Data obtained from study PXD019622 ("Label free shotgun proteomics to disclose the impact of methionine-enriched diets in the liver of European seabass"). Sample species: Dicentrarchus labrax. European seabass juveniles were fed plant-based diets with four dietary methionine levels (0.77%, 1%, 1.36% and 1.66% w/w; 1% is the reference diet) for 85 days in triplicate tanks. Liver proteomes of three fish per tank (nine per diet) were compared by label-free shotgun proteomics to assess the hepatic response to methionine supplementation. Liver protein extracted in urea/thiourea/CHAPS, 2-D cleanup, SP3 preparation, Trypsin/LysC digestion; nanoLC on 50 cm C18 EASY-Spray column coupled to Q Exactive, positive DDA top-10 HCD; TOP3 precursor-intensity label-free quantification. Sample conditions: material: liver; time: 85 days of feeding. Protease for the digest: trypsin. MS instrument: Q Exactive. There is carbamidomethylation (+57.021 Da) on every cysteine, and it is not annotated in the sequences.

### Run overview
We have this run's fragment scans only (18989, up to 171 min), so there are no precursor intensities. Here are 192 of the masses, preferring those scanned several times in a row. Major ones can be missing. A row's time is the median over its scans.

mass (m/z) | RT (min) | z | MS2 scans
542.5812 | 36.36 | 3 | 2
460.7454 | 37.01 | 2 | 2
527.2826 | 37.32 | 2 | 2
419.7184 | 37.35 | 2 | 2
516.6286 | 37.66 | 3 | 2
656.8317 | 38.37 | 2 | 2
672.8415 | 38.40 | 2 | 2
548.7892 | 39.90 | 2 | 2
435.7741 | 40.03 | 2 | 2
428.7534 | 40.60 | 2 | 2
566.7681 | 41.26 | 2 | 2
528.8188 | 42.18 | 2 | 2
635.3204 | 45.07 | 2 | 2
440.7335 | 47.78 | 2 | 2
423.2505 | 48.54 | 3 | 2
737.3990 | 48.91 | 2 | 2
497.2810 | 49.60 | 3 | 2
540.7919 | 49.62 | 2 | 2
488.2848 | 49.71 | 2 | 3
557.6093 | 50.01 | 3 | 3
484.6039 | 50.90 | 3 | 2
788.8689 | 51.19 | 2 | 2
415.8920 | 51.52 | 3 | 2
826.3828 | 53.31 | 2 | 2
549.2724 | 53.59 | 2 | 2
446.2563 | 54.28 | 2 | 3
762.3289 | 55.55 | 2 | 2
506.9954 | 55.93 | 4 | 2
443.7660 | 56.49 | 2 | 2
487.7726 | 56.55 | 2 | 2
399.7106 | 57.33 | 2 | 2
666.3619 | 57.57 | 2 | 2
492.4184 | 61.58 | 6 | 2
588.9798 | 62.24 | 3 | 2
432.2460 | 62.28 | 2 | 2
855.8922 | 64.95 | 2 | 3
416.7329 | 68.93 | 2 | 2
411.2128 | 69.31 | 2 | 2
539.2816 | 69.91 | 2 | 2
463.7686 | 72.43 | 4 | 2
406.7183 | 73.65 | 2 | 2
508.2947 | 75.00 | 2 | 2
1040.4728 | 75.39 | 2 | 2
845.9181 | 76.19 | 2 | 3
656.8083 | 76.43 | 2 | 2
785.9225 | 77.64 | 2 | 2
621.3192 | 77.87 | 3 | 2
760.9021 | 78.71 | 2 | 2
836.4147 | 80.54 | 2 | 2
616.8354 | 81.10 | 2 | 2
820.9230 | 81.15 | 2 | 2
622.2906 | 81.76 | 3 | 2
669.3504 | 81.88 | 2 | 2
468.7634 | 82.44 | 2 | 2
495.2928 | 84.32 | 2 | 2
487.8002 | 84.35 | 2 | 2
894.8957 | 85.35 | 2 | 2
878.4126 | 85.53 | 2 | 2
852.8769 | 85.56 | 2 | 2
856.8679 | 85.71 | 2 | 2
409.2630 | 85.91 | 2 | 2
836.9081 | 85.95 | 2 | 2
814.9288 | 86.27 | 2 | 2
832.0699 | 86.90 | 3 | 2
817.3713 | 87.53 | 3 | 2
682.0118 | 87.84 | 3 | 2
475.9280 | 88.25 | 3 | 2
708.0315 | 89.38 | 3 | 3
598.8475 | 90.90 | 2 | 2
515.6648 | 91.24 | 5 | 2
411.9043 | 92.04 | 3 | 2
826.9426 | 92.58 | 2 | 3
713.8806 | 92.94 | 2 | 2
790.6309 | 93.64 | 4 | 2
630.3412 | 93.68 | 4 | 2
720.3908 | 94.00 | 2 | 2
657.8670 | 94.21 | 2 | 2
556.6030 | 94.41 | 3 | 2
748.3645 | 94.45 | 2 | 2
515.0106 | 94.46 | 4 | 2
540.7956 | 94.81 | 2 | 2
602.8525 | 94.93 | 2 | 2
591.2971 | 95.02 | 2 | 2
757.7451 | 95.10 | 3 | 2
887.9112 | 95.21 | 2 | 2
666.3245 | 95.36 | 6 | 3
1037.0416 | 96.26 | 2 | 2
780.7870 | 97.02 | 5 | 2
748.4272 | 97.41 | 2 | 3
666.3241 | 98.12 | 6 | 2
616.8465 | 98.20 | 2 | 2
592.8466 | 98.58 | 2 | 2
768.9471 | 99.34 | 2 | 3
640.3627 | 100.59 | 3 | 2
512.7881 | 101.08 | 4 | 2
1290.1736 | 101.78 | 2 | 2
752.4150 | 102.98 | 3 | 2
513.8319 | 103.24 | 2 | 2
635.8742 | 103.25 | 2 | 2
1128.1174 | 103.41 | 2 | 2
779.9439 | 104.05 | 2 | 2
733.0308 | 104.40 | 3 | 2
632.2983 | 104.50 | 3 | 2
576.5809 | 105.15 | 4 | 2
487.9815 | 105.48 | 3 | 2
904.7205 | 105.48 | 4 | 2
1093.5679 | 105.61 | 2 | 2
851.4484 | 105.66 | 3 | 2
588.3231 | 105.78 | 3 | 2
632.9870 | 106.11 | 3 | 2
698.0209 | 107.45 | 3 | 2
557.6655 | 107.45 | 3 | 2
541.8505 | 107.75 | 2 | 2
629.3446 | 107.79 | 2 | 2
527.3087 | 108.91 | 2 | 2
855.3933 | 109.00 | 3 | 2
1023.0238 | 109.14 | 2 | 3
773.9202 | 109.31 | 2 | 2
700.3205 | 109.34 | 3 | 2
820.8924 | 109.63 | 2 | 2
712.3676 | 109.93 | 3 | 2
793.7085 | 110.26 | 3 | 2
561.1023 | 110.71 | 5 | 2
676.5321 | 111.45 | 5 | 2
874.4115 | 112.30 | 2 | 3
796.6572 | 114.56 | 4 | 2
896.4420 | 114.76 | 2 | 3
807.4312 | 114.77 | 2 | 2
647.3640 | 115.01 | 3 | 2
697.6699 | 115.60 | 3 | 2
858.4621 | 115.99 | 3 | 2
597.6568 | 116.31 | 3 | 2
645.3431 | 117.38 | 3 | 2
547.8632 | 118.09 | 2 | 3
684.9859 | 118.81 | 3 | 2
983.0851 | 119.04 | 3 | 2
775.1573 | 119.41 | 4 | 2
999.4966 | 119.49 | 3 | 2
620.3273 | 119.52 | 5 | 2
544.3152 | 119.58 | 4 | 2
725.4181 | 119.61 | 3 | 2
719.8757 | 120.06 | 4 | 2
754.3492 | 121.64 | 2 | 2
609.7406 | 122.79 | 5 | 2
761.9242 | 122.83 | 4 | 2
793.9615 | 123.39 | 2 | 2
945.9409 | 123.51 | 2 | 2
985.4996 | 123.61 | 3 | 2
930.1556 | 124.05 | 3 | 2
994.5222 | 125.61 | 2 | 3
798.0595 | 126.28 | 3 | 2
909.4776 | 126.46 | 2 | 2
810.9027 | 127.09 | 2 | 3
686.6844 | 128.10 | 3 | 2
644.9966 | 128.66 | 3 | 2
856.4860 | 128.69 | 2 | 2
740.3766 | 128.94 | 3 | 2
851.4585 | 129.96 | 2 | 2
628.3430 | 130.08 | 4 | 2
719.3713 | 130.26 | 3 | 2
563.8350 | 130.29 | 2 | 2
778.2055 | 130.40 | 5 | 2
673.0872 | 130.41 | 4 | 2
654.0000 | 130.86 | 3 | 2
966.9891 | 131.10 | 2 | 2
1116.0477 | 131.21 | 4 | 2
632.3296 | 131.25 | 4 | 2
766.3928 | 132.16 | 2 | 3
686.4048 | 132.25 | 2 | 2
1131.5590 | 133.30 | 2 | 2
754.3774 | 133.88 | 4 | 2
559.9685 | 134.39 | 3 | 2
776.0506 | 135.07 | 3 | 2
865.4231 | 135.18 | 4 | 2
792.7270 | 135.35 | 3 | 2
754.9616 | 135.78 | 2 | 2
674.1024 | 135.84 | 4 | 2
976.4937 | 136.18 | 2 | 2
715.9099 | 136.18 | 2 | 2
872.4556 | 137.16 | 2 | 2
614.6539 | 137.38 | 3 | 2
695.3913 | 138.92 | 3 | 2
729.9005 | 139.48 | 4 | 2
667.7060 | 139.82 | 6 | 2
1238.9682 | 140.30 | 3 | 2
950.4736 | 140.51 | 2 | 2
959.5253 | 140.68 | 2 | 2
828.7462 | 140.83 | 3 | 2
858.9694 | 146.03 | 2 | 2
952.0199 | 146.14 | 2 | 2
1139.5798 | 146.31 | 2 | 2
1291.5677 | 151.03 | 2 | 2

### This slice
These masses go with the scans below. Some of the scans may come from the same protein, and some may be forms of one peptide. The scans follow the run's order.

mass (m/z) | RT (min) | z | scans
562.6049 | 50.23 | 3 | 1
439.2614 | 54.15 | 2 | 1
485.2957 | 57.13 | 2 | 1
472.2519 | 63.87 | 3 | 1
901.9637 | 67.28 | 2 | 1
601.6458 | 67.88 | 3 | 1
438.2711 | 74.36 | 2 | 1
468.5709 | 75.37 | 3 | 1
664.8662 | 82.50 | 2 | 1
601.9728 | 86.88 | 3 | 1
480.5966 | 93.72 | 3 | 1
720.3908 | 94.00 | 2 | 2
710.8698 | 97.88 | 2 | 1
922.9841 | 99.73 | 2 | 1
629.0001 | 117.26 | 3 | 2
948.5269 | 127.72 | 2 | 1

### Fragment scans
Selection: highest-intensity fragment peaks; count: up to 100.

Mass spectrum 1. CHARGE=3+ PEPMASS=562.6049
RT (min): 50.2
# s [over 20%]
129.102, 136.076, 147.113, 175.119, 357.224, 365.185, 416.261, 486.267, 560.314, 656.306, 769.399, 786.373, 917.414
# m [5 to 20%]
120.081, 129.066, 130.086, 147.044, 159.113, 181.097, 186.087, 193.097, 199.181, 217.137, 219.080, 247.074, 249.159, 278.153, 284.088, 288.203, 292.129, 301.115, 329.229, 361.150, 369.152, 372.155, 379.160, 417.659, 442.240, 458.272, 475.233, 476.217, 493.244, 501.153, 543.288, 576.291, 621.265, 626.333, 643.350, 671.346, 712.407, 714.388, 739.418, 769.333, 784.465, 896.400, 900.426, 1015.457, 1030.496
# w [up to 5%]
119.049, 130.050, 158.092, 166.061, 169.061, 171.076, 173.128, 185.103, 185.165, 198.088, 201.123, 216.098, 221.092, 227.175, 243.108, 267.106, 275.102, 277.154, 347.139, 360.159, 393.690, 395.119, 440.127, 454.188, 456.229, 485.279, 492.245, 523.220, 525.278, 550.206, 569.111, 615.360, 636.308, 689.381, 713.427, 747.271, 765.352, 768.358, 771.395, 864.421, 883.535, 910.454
Sequences that fit:
1) RTVEGQDMLYQSMK | 99%
From: AP complex subunit beta (ap1b1, A0A8C4IGX0)
Fragment assignments: 129.102 = y1-18, 130.086 = y1-17, 136.076 = immonium Y, 147.113 = y1, 158.092 = int(GQ-28), 173.128 = int(TV-28), 186.087 = int(GQ), 198.088 = int(QS-18), 201.123 = int(TV), 216.098 = int(QS), 219.080 = int(SM), 247.074 = int(DM), 249.159 = int(LY-28), 277.154 = int(LY), 278.153 = y2, 292.129 = int(YQ), 301.115 = int(GQD), 329.229 = a3, 347.139 = int(QSM), 357.224 = b3, 360.159 = int(DML), 361.150 = int(YQS-18), 365.185 = y3, 379.160 = int(YQS), 393.690 = b7^2, 458.272 = a4, 475.233 = y4-18, 476.217 = y4-17, 486.267 = b4, 492.245 = int(LYQS), 493.244 = y4, 523.220 = int(DMLY), 525.278 = b5-18, 543.288 = b5, 643.350 = a6, 656.306 = y5, 671.346 = b6, 765.352 = y13^2, 768.358 = b7-18, 786.373 = b7, 900.426 = y7, 917.414 = b8, 1015.457 = y8, 1030.496 = b9

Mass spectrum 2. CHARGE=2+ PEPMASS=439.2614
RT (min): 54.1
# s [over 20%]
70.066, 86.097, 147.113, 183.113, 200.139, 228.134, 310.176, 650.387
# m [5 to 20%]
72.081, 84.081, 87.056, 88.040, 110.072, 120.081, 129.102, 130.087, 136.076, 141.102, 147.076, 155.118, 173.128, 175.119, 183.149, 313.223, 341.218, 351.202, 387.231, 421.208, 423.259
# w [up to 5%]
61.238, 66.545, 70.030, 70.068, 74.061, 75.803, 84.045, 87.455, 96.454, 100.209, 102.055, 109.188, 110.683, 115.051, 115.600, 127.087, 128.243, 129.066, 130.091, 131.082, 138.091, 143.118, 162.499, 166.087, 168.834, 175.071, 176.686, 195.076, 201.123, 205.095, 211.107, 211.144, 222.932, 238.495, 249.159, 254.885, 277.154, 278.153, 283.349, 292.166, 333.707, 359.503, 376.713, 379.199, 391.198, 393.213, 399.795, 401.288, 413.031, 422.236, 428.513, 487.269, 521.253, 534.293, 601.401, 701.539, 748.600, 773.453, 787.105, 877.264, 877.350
Sequences that fit:
1) NLGGIIYK | 90%
From: Collagen alpha-2(VI) chain (LOC127365708, A0A8C4HKA0)
Fragment assignments: 84.081 = immonium K-17, 86.097 = immonium L/I, 87.056 = a1, 115.051 = int(GG), 129.102 = y1-18, 130.087 = y1-17, 136.076 = immonium Y, 147.113 = y1, 200.139 = a2, 211.107 = b2-17, 228.134 = b2, 249.159 = int(IY-28), 277.154 = int(IY), 292.166 = y2-18, 310.176 = y2, 341.218 = int(LGGI), 423.259 = y3, 650.387 = y6

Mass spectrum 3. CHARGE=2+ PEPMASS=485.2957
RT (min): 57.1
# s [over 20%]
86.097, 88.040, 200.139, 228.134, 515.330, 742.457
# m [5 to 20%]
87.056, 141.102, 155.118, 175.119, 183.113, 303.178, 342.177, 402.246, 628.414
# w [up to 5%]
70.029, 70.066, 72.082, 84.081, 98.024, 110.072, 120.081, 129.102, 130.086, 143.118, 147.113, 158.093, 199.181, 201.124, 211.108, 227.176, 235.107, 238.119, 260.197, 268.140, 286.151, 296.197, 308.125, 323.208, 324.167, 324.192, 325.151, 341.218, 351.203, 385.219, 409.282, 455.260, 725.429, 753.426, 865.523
Sequences that fit:
1) NINLIVQR | 99%
From: AP complex subunit beta (ap1b1, A0A8C4IGX0)
Fragment assignments: 72.082 = immonium V, 86.097 = immonium L/I, 87.056 = a1, 158.093 = y1-17, 175.119 = y1, 199.181 = int(LI-28), 200.139 = a2, 211.108 = b2-17, 227.176 = int(LI), 228.134 = b2, 286.151 = y2-17, 303.178 = y2, 324.167 = b3-18, 325.151 = b3-17, 341.218 = int(INL), 342.177 = b3, 385.219 = y3-17, 402.246 = y3, 455.260 = b4, 515.330 = y4, 628.414 = y5, 725.429 = y6-17, 742.457 = y6

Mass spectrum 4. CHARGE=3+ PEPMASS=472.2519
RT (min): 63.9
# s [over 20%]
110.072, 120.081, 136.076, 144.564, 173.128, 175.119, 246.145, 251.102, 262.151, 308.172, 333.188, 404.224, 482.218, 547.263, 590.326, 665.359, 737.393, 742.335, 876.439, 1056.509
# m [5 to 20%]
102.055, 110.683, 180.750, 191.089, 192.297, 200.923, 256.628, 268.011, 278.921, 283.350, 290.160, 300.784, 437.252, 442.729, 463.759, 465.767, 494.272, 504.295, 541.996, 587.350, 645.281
Sequences that fit:
1) EQGIHIFSVAASR | 99%
From: Collagen alpha-2(VI) chain (LOC127365708, A0A8C4HKA0)
Fragment assignments: 102.055 = a1, 110.072 = immonium H, 120.081 = immonium F, 175.119 = y1, 262.151 = y2, 308.172 = int(GIH), 333.188 = y3, 404.224 = y4, 494.272 = y9^2, 547.263 = b5-18, 590.326 = y6, 737.393 = y7

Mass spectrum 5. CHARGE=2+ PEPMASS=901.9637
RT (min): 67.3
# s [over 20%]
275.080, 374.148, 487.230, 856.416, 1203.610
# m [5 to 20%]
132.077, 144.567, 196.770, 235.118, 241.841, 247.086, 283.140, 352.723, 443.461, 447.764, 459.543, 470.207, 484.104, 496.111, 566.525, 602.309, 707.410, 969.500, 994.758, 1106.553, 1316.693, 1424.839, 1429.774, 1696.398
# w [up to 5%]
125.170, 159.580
Sequences that fit:
1) NCVILPHIASASYTTR | 90%
From: Glyoxylate reductase/hydroxypyruvate reductase (grhprb, A0A8C4IWT2)
Fragment assignments: 235.118 = int(PH), 247.086 = a2, 275.080 = b2, 374.148 = b3, 470.207 = b4-17, 487.230 = b4, 602.309 = y11^2, 856.416 = y8, 969.500 = y9, 1106.553 = y10, 1203.610 = y11, 1316.693 = y12, 1429.774 = y13

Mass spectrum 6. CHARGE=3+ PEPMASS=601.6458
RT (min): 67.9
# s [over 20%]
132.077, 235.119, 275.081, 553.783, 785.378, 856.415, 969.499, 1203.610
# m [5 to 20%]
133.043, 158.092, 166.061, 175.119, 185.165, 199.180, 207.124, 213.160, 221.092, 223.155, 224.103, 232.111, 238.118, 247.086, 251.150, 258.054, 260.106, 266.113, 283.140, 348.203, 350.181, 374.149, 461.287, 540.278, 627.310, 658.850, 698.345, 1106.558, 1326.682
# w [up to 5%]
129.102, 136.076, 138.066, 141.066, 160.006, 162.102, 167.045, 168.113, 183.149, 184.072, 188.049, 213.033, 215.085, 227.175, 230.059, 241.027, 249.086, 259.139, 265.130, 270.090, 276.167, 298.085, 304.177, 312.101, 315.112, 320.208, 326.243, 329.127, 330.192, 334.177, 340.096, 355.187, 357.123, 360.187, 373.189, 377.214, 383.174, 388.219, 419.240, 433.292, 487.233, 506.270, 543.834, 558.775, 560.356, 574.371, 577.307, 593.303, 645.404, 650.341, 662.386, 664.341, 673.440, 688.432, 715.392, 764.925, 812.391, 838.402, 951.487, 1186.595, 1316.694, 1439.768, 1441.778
The same neutral mass as scan 5, in a different charge state. Recurring here: that scan's b2, b3, b4, y8, y9, y10, y11 and y12.
Sequences that fit:
1) NCVILPHIASASYTTR | 99%
From: Glyoxylate reductase/hydroxypyruvate reductase (grhprb, A0A8C4IWT2)
Fragment assignments: 133.043 = immonium C(cam), 136.076 = immonium Y, 158.092 = y1-17, 175.119 = y1, 185.165 = int(VI-28), 199.180 = int(IL-28), 207.124 = int(PH-28), 213.160 = int(VI), 223.155 = int(HI-28), 227.175 = int(IL), 232.111 = int(CV-28), 235.119 = int(PH), 247.086 = a2, 251.150 = int(HI), 258.054 = b2-17, 259.139 = y2-17, 260.106 = int(CV), 275.081 = b2, 276.167 = y2, 326.243 = int(VIL), 348.203 = int(LPH), 357.123 = b3-17, 360.187 = y3-17, 373.189 = int(CVI), 374.149 = b3, 377.214 = y3, 419.240 = int(PHIA), 461.287 = int(ILPH), 487.233 = b4, 506.270 = int(PHIAS), 540.278 = y4, 553.783 = y10^2, 577.307 = int(PHIASA), 593.303 = y11-18^2, 627.310 = y5, 650.341 = y12-17^2, 658.850 = y12^2, 698.345 = y6, 715.392 = y13^2, 764.925 = y14^2, 785.378 = y7, 838.402 = y8-18, 856.415 = y8, 951.487 = y9-18, 969.499 = y9, 1106.558 = y10, 1203.610 = y11, 1316.694 = y12

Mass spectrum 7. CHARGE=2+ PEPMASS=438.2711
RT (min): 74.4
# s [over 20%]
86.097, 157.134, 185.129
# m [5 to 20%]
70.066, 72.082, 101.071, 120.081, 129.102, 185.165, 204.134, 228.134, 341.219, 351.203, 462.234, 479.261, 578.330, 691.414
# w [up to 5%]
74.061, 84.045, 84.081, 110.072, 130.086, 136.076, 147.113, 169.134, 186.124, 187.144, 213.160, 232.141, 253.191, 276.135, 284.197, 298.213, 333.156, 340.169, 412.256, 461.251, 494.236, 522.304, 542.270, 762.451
Sequences that fit:
1) LALVQFGK | 99%
From: Collagen alpha-2(VI) chain (LOC127365708, A0A8C4HKA0)
Fragment assignments: 72.082 = immonium V, 84.045 = immonium Q-17, 84.081 = immonium K-17, 86.097 = immonium L/I, 101.071 = immonium Q, 120.081 = immonium F, 129.102 = y1-18, 130.086 = y1-17, 147.113 = y1, 157.134 = a2, 185.129 = b2, 185.165 = int(LV-28), 186.124 = y2-18, 204.134 = y2, 213.160 = int(LV), 228.134 = int(VQ), 276.135 = int(QF), 284.197 = int(ALV), 298.213 = b3, 333.156 = int(QFG), 341.219 = int(LVQ), 351.203 = y3, 412.256 = int(ALVQ), 461.251 = y4-18, 462.234 = y4-17, 479.261 = y4, 578.330 = y5, 691.414 = y6, 762.451 = y7

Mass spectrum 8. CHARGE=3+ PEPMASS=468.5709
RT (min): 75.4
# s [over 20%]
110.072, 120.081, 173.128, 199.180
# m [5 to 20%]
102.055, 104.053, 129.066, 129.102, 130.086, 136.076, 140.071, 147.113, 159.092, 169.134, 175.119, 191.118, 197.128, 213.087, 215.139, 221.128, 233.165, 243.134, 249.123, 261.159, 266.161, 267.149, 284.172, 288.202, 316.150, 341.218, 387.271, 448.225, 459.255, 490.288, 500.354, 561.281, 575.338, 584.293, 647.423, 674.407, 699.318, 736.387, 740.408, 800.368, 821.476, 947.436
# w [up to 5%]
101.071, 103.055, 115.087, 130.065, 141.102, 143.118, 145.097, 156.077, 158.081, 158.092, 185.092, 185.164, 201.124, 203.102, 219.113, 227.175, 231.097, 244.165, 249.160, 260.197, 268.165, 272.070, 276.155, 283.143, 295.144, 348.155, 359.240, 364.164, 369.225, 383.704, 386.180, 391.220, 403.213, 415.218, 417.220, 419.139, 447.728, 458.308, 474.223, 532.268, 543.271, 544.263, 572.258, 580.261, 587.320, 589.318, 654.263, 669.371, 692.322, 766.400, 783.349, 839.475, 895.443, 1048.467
Sequences that fit:
1) LLETFTDNWHK | 99%
From: SEC7 domain-containing protein (A0A8C4EQ50)
Fragment assignments: 102.055 = immonium E, 110.072 = immonium H, 120.081 = immonium F, 129.102 = y1-18, 130.086 = y1-17, 147.113 = y1, 159.092 = immonium W, 199.180 = a2, 227.175 = b2, 266.161 = y2-18, 284.172 = y2, 474.223 = y7^2, 580.261 = y9-18^2, 584.293 = y4, 699.318 = y5, 800.368 = y6, 947.436 = y7

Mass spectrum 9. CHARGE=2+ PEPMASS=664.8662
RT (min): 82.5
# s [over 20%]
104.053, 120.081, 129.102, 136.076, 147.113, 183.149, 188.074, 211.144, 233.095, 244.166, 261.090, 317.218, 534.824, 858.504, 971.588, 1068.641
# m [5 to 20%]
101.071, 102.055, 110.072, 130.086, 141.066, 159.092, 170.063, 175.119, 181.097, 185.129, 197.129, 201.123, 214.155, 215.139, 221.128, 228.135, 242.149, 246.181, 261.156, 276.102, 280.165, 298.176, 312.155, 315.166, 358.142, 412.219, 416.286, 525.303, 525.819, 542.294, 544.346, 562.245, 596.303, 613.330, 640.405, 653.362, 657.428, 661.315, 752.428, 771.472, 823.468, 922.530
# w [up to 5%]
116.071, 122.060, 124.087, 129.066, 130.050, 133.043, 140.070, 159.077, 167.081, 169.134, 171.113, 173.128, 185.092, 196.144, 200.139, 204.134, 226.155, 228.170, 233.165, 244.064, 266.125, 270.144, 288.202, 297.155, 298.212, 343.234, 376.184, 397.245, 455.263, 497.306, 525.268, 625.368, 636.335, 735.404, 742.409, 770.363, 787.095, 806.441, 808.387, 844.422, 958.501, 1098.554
Sequences that fit:
1) MEPLSNLQVAVK | 99%
From: AP complex subunit beta (ap1b1, A0A8C4IGX0)
Fragment assignments: 101.071 = immonium Q, 102.055 = immonium E, 104.053 = immonium M, 129.102 = y1-18, 130.086 = y1-17, 147.113 = y1, 171.113 = int(VA), 173.128 = int(LS-28), 183.149 = int(PL-28), 200.139 = int(NL-28), 201.123 = int(LS), 211.144 = int(PL), 214.155 = int(LQ-28), 228.135 = int(NL), 228.170 = y2-18, 233.095 = a2, 242.149 = int(LQ), 246.181 = y2, 261.090 = b2, 280.165 = int(PLS-18), 297.155 = int(LSN-18), 298.176 = int(PLS), 315.166 = int(LSN), 317.218 = y3, 358.142 = b3, 412.219 = int(PLSN), 416.286 = y4, 455.263 = int(NLQV), 525.303 = int(PLSNL), 525.819 = y10-18^2, 534.824 = y10^2, 544.346 = y5, 640.405 = y6-17, 653.362 = int(PLSNLQ), 657.428 = y6, 771.472 = y7, 858.504 = y8, 971.588 = y9, 1068.641 = y10

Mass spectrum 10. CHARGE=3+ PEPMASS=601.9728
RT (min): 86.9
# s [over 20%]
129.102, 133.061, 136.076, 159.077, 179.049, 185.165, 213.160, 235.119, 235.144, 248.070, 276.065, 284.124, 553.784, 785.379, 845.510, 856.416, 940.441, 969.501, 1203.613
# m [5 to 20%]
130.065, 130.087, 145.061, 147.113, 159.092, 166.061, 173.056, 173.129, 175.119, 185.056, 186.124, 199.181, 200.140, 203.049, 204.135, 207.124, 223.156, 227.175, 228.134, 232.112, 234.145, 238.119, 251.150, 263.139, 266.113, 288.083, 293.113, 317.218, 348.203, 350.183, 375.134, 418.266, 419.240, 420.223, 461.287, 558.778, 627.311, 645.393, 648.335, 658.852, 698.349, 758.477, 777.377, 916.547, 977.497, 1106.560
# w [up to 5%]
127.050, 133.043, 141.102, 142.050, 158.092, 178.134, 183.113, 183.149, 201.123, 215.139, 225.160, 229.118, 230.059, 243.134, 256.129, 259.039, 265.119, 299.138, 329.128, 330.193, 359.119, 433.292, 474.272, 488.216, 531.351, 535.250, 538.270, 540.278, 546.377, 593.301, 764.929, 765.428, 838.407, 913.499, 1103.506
Compared with scan 6, this peptide measures about 0.98 Da heavier. Recurring here: that scan's y4, y5, y7, y8, y9, y11, y12^2 and y14^2. Shifted by that mass: scan 6's b2 to 276.065, b3 to 375.134, b4 to 488.216.
Sequences that fit:
1) N(deam)CVILPHIASASYTTR | 99%
From: Glyoxylate reductase/hydroxypyruvate reductase (grhprb, A0A8C4IWT2)
Fragment assignments: 133.043 = immonium C(cam), 136.076 = immonium Y, 158.092 = y1-17, 175.119 = y1, 248.070 = a2, 259.039 = b2-17, 276.065 = b2, 348.203 = int(LPH), 375.134 = b3, 419.240 = int(PHIA), 461.287 = int(ILPH), 488.216 = b4, 540.278 = y4, 553.784 = b10^2, 593.301 = y11-18^2, 627.311 = y5, 658.852 = y12^2, 698.349 = b6, 764.929 = y14^2, 765.428 = y14^2 M+1, 785.379 = y7, 838.407 = y8-18, 856.416 = y8, 969.501 = y9, 1106.560 = b10, 1203.613 = y11

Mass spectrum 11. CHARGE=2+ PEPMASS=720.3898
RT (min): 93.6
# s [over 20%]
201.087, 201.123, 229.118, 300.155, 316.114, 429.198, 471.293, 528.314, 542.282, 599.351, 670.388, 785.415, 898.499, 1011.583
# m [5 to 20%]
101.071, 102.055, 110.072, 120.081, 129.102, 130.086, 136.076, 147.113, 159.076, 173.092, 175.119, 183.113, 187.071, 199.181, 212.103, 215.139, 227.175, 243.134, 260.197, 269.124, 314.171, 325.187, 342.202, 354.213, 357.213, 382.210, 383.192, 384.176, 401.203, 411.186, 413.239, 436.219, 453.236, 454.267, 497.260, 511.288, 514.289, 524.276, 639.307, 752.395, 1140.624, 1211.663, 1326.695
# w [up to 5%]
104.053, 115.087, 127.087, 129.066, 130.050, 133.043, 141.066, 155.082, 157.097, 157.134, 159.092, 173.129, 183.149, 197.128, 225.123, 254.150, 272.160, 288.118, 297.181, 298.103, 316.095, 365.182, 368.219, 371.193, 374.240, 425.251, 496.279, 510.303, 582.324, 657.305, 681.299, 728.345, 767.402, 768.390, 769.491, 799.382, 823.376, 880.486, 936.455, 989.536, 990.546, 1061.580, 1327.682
Sequences that fit:
1) IDAELLDAAGPNLK | 99%
From: Glyoxylate reductase/hydroxypyruvate reductase (grhprb, A0A8C4IWT2)
Fragment assignments: 101.071 = int(AG-28), 102.055 = immonium E, 127.087 = int(GP-28), 129.066 = int(AG), 129.102 = y1-18, 130.086 = y1-17, 147.113 = y1, 155.082 = int(GP), 159.076 = int(DA-28), 173.092 = int(AE-28), 187.071 = int(DA), 199.181 = int(LL-28), 201.087 = int(AE), 201.123 = a2, 212.103 = int(PN), 215.139 = int(EL-28), 225.123 = int(EL-18), 227.175 = int(LL), 229.118 = b2, 243.134 = int(EL), 260.197 = y2, 269.124 = int(GPN), 272.160 = a3, 298.103 = int(DAE-18), 300.155 = b3, 314.171 = int(AEL), 316.114 = int(DAE), 325.187 = int(PNL), 342.202 = int(LLD), 357.213 = y3-17, 371.193 = int(LDAA), 374.240 = y3, 382.210 = int(GPNL), 401.203 = a4, 411.186 = b4-18, 413.239 = int(LLDA), 429.198 = b4, 454.267 = y4-17, 471.293 = y4, 511.288 = y5-17, 514.289 = a5, 524.276 = b5-18, 528.314 = y5, 542.282 = b5, 582.324 = y6-17, 599.351 = y6, 670.388 = y7, 767.402 = y8-18, 768.390 = y8-17, 785.415 = y8, 880.486 = y9-18, 898.499 = y9, 1011.583 = y10, 1140.624 = y11, 1211.663 = y12, 1326.695 = y13

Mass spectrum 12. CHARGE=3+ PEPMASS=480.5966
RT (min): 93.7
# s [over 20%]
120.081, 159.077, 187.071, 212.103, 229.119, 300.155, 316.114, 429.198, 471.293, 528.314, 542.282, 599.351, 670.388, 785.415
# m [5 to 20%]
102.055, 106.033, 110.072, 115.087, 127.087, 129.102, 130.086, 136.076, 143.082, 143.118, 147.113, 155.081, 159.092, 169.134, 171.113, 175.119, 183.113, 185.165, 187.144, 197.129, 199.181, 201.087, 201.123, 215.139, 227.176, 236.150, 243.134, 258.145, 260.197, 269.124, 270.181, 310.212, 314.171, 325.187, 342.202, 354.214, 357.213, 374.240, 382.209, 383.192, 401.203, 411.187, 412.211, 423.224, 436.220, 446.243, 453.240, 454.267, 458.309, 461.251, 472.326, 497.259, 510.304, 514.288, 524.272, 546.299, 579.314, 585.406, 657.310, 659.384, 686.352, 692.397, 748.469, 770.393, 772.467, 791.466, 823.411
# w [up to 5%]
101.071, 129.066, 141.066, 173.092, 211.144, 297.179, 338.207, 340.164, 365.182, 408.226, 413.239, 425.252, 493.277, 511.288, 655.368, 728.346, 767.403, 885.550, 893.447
Same neutral mass as scan 11, in a different charge state and at about the same time. The peaks in common include that scan's y1, y2, y3, y4, y5, y6, y7 and y8.
Sequences that fit:
1) IDAELLDAAGPNLK | 99%
From: Glyoxylate reductase/hydroxypyruvate reductase (grhprb, A0A8C4IWT2)
Fragment assignments: 101.071 = int(AG-28), 102.055 = immonium E, 115.087 = int(AA-28), 127.087 = int(GP-28), 129.066 = int(AG), 129.102 = y1-18, 130.086 = y1-17, 143.082 = int(AA), 147.113 = y1, 155.081 = int(GP), 159.077 = int(DA-28), 173.092 = int(AE-28), 187.071 = int(DA), 199.181 = int(LL-28), 201.087 = int(AE), 201.123 = a2, 212.103 = int(PN), 215.139 = int(EL-28), 227.176 = int(LL), 229.119 = b2, 236.150 = y4^2, 243.134 = int(EL), 260.197 = y2, 269.124 = int(GPN), 300.155 = b3, 314.171 = int(AEL), 316.114 = int(DAE), 325.187 = int(PNL), 340.164 = int(AGPN), 342.202 = int(LLD), 357.213 = y3-17, 374.240 = y3, 382.209 = int(GPNL), 401.203 = a4, 411.187 = b4-18, 413.239 = int(LLDA), 429.198 = b4, 454.267 = y4-17, 471.293 = y4, 511.288 = y5-17, 514.288 = a5, 524.272 = b5-18, 528.314 = y5, 542.282 = b5, 599.351 = y6, 655.368 = b6, 670.388 = y7, 767.403 = y8-18, 770.393 = b7, 785.415 = y8

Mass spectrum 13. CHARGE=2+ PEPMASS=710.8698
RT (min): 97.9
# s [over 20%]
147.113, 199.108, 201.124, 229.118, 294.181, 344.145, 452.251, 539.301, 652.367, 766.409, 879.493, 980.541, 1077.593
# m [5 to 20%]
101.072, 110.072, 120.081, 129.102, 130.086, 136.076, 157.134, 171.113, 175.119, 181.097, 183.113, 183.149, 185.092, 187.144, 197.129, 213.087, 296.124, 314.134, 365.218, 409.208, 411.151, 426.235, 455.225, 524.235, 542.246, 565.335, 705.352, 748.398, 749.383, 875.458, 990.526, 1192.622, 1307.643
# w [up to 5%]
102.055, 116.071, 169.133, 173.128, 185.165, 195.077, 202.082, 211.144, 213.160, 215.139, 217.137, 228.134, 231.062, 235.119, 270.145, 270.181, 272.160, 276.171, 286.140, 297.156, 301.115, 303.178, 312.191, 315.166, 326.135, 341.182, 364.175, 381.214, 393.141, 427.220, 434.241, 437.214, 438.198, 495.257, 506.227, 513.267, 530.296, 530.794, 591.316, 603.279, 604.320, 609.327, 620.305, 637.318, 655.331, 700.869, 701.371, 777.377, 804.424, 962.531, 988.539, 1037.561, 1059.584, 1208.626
Sequences that fit:
1) LDDPTINSLSAFK | 99%
From: Collagen alpha-2(VI) chain (LOC127365708, A0A8C4HKA0)
Fragment assignments: 120.081 = immonium F, 129.102 = y1-18, 130.086 = y1-17, 147.113 = y1, 171.113 = int(PT-28), 181.097 = int(PT-18), 185.092 = int(DP-28), 187.144 = int(TI-28), 197.129 = int(TI-18), 199.108 = int(PT), 201.124 = a2, 202.082 = int(NS), 213.087 = int(DP), 215.139 = int(TI), 228.134 = int(IN), 229.118 = b2, 231.062 = int(DD), 272.160 = int(LSA), 276.171 = y2-18, 294.181 = y2, 296.124 = int(DPT-18), 297.156 = int(INS-18), 312.191 = int(PTI), 314.134 = int(DPT), 315.166 = int(INS), 326.135 = b3-18, 344.145 = b3, 365.218 = y3, 426.235 = int(PTIN), 427.220 = int(DPTI), 434.241 = y4-18, 452.251 = y4, 513.267 = int(PTINS), 524.235 = b5-18, 530.296 = y10-18^2, 530.794 = y10-18^2 M+1, 539.301 = y10^2, 542.246 = b5, 565.335 = y5, 637.318 = b6-18, 652.367 = y6, 655.331 = b6, 748.398 = y7-18, 749.383 = y7-17, 766.409 = y7, 879.493 = y8, 962.531 = y9-18, 980.541 = y9, 1059.584 = y10-18, 1077.593 = y10, 1192.622 = y11, 1307.643 = y12

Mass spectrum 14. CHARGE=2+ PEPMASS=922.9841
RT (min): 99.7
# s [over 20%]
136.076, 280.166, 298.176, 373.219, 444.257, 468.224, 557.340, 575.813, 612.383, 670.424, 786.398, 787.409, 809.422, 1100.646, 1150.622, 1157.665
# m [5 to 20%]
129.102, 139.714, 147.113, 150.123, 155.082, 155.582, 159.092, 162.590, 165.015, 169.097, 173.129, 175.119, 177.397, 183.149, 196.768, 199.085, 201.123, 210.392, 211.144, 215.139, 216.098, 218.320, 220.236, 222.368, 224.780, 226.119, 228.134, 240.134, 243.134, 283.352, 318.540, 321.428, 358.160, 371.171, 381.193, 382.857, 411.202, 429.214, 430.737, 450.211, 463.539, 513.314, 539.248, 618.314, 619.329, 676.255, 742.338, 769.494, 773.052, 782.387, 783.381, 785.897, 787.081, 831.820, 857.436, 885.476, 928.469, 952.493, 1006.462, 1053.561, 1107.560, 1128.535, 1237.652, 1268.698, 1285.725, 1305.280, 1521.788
Sequences that fit:
1) VQPPWSPPAGTDVPQLR | 99%
From: Cysteine--tRNA ligase, cytoplasmic (cars1, A0A8C4EUS7)
Fragment assignments: 159.092 = immonium W, 175.119 = y1, 226.119 = int(PAG), 228.134 = b2, 371.171 = int(PWS), 381.193 = int(PPW), 468.224 = int(PPWS), 513.314 = y4, 539.248 = int(PPAGTD), 575.813 = y11^2, 612.383 = y5, 619.329 = y12^2, 809.422 = y15^2, 885.476 = y8, 1053.561 = y10, 1150.622 = y11, 1237.652 = y12

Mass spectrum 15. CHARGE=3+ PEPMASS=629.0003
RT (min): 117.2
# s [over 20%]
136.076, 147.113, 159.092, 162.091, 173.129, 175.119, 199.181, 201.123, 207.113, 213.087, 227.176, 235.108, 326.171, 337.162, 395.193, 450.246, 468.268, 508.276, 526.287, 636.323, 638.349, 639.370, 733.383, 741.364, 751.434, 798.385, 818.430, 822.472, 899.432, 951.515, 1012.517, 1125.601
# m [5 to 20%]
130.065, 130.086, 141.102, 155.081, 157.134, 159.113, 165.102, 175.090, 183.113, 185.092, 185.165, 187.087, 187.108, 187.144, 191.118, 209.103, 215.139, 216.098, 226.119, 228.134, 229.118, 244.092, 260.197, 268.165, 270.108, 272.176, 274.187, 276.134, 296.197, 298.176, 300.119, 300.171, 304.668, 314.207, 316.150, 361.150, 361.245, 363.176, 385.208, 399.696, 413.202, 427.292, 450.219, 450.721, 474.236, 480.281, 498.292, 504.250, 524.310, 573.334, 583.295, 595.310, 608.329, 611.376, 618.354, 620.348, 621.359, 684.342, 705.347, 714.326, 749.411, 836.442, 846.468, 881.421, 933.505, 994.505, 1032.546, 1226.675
Sequences that fit:
1) FSPDLSLLLTGGTDGHVR | 99%
From: Prolactin regulatory element binding (preb, A0A8C4NTS5)
Fragment assignments: 175.119 = y1, 207.113 = a2, 216.098 = int(TGG), 235.108 = b2, 274.187 = y2, 296.197 = int(LSL-18), 300.119 = int(SPD), 314.207 = int(LSL), 316.150 = int(DLS), 326.171 = int(PDL), 399.696 = y8^2, 413.202 = int(SPDL), 427.292 = int(LSLL), 450.219 = y9^2, 450.721 = y9^2 M+1, 468.268 = y4, 526.287 = int(PDLSL), 583.295 = y5, 639.370 = int(PDLSLL), 684.342 = y6, 741.364 = y7, 798.385 = y8, 881.421 = y9-18, 899.432 = y9, 994.505 = y10-18, 1012.517 = y10, 1125.601 = y11

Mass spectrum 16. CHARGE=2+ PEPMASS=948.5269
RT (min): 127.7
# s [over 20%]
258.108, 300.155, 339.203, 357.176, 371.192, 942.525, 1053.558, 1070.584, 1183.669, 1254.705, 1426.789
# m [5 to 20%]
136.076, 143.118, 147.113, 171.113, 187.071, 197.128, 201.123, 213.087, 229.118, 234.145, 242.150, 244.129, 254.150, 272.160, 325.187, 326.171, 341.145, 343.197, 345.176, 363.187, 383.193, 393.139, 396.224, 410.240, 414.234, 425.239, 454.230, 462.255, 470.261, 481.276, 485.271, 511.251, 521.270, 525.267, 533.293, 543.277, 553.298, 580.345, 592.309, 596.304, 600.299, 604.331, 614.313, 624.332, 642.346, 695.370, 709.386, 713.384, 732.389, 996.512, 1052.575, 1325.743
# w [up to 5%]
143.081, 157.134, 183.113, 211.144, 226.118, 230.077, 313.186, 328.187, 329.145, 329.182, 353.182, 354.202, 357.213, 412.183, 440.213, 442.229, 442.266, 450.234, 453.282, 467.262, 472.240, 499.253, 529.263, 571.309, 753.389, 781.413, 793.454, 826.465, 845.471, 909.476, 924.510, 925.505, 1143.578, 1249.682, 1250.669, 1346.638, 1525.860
Sequences that fit:
1) LDAAVTAALQPLQAAVESK | 99%
From: Cysteine--tRNA ligase, cytoplasmic (cars1, A0A8C4EUS7)
Fragment assignments: 143.081 = int(AA), 143.118 = int(AV-28), 147.113 = y1, 171.113 = int(AV), 187.071 = int(DA), 201.123 = a2, 211.144 = int(PL), 226.118 = int(QP), 229.118 = b2, 234.145 = y2, 242.150 = int(LQ), 244.129 = int(TAA), 258.108 = int(DAA), 272.160 = a3, 300.155 = b3, 313.186 = int(ALQ), 339.203 = int(LQP), 343.197 = a4, 345.176 = y3-18, 353.182 = b4-18, 357.176 = int(DAAV), 357.213 = int(TAAL), 363.187 = y3, 371.192 = b4, 410.240 = int(ALQP), 442.266 = a5, 462.255 = y4, 467.262 = int(QPLQ), 470.261 = b5, 481.276 = int(PLQAA), 533.293 = y5, 553.298 = b6-18, 571.309 = b6, 580.345 = int(PLQAAV), 604.331 = y6, 624.332 = b7-18, 642.346 = b7, 695.370 = b8-18, 713.384 = b8, 732.389 = y7, 826.465 = b9, 845.471 = y8, 924.510 = y9-18, 925.505 = y9-17, 942.525 = y9, 1052.575 = y10-18, 1053.558 = y10-17, 1070.584 = y10, 1183.669 = y11, 1254.705 = y12, 1325.743 = y13, 1426.789 = y14, 1525.860 = y15

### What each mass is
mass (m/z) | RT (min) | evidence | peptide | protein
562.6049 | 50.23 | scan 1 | RTVEGQDMLYQSMK | ap1b1
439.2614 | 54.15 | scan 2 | NLGGIIYK | Collagen alpha-2(VI) chain (A0A8C4HKA0)
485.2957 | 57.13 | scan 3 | NINLIVQR | ap1b1
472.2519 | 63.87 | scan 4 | EQGIHIFSVAASR | Collagen alpha-2(VI) chain (A0A8C4HKA0)
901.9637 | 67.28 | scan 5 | NCVILPHIASASYTTR | grhprb
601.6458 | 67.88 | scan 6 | NCVILPHIASASYTTR | grhprb
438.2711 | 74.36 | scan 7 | LALVQFGK | Collagen alpha-2(VI) chain (A0A8C4HKA0)
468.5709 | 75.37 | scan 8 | LLETFTDNWHK | SEC7 domain-containing protein (A0A8C4EQ50)
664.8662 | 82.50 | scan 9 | MEPLSNLQVAVK | ap1b1
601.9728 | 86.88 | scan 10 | N(deam)CVILPHIASASYTTR | grhprb
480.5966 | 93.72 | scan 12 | IDAELLDAAGPNLK | grhprb
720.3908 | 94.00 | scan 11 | IDAELLDAAGPNLK | grhprb
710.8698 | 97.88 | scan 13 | LDDPTINSLSAFK | Collagen alpha-2(VI) chain (A0A8C4HKA0)
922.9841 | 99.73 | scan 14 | VQPPWSPPAGTDVPQLR | cars1
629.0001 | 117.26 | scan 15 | FSPDLSLLLTGGTDGHVR | preb
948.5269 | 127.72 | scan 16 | LDAAVTAALQPLQAAVESK | cars1

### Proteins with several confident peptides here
- Scans 1, 3 and 9: 3 peptides of AP complex subunit beta (ap1b1, A0A8C4IGX0). These scans cover residues 322-329, 862-873 and 944-957 of its 1002 residues.
- Scans 2, 4, 7 and 13: 4 peptides of Collagen alpha-2(VI) chain (LOC127365708, A0A8C4HKA0). These scans cover residues 133-140, 195-207, 689-701 and 891-898 of its 1034 residues.
- Scans 5, 6, 10, 11 and 12: 2 peptides of Glyoxylate reductase/hydroxypyruvate reductase (grhprb, A0A8C4IWT2). These scans cover residues 94-107 and 318-333 of its 359 residues.
- Scans 14 and 16: 2 peptides of Cysteine--tRNA ligase, cytoplasmic (cars1, A0A8C4EUS7). These scans cover residues 103-119 and 244-262 of its 833 residues.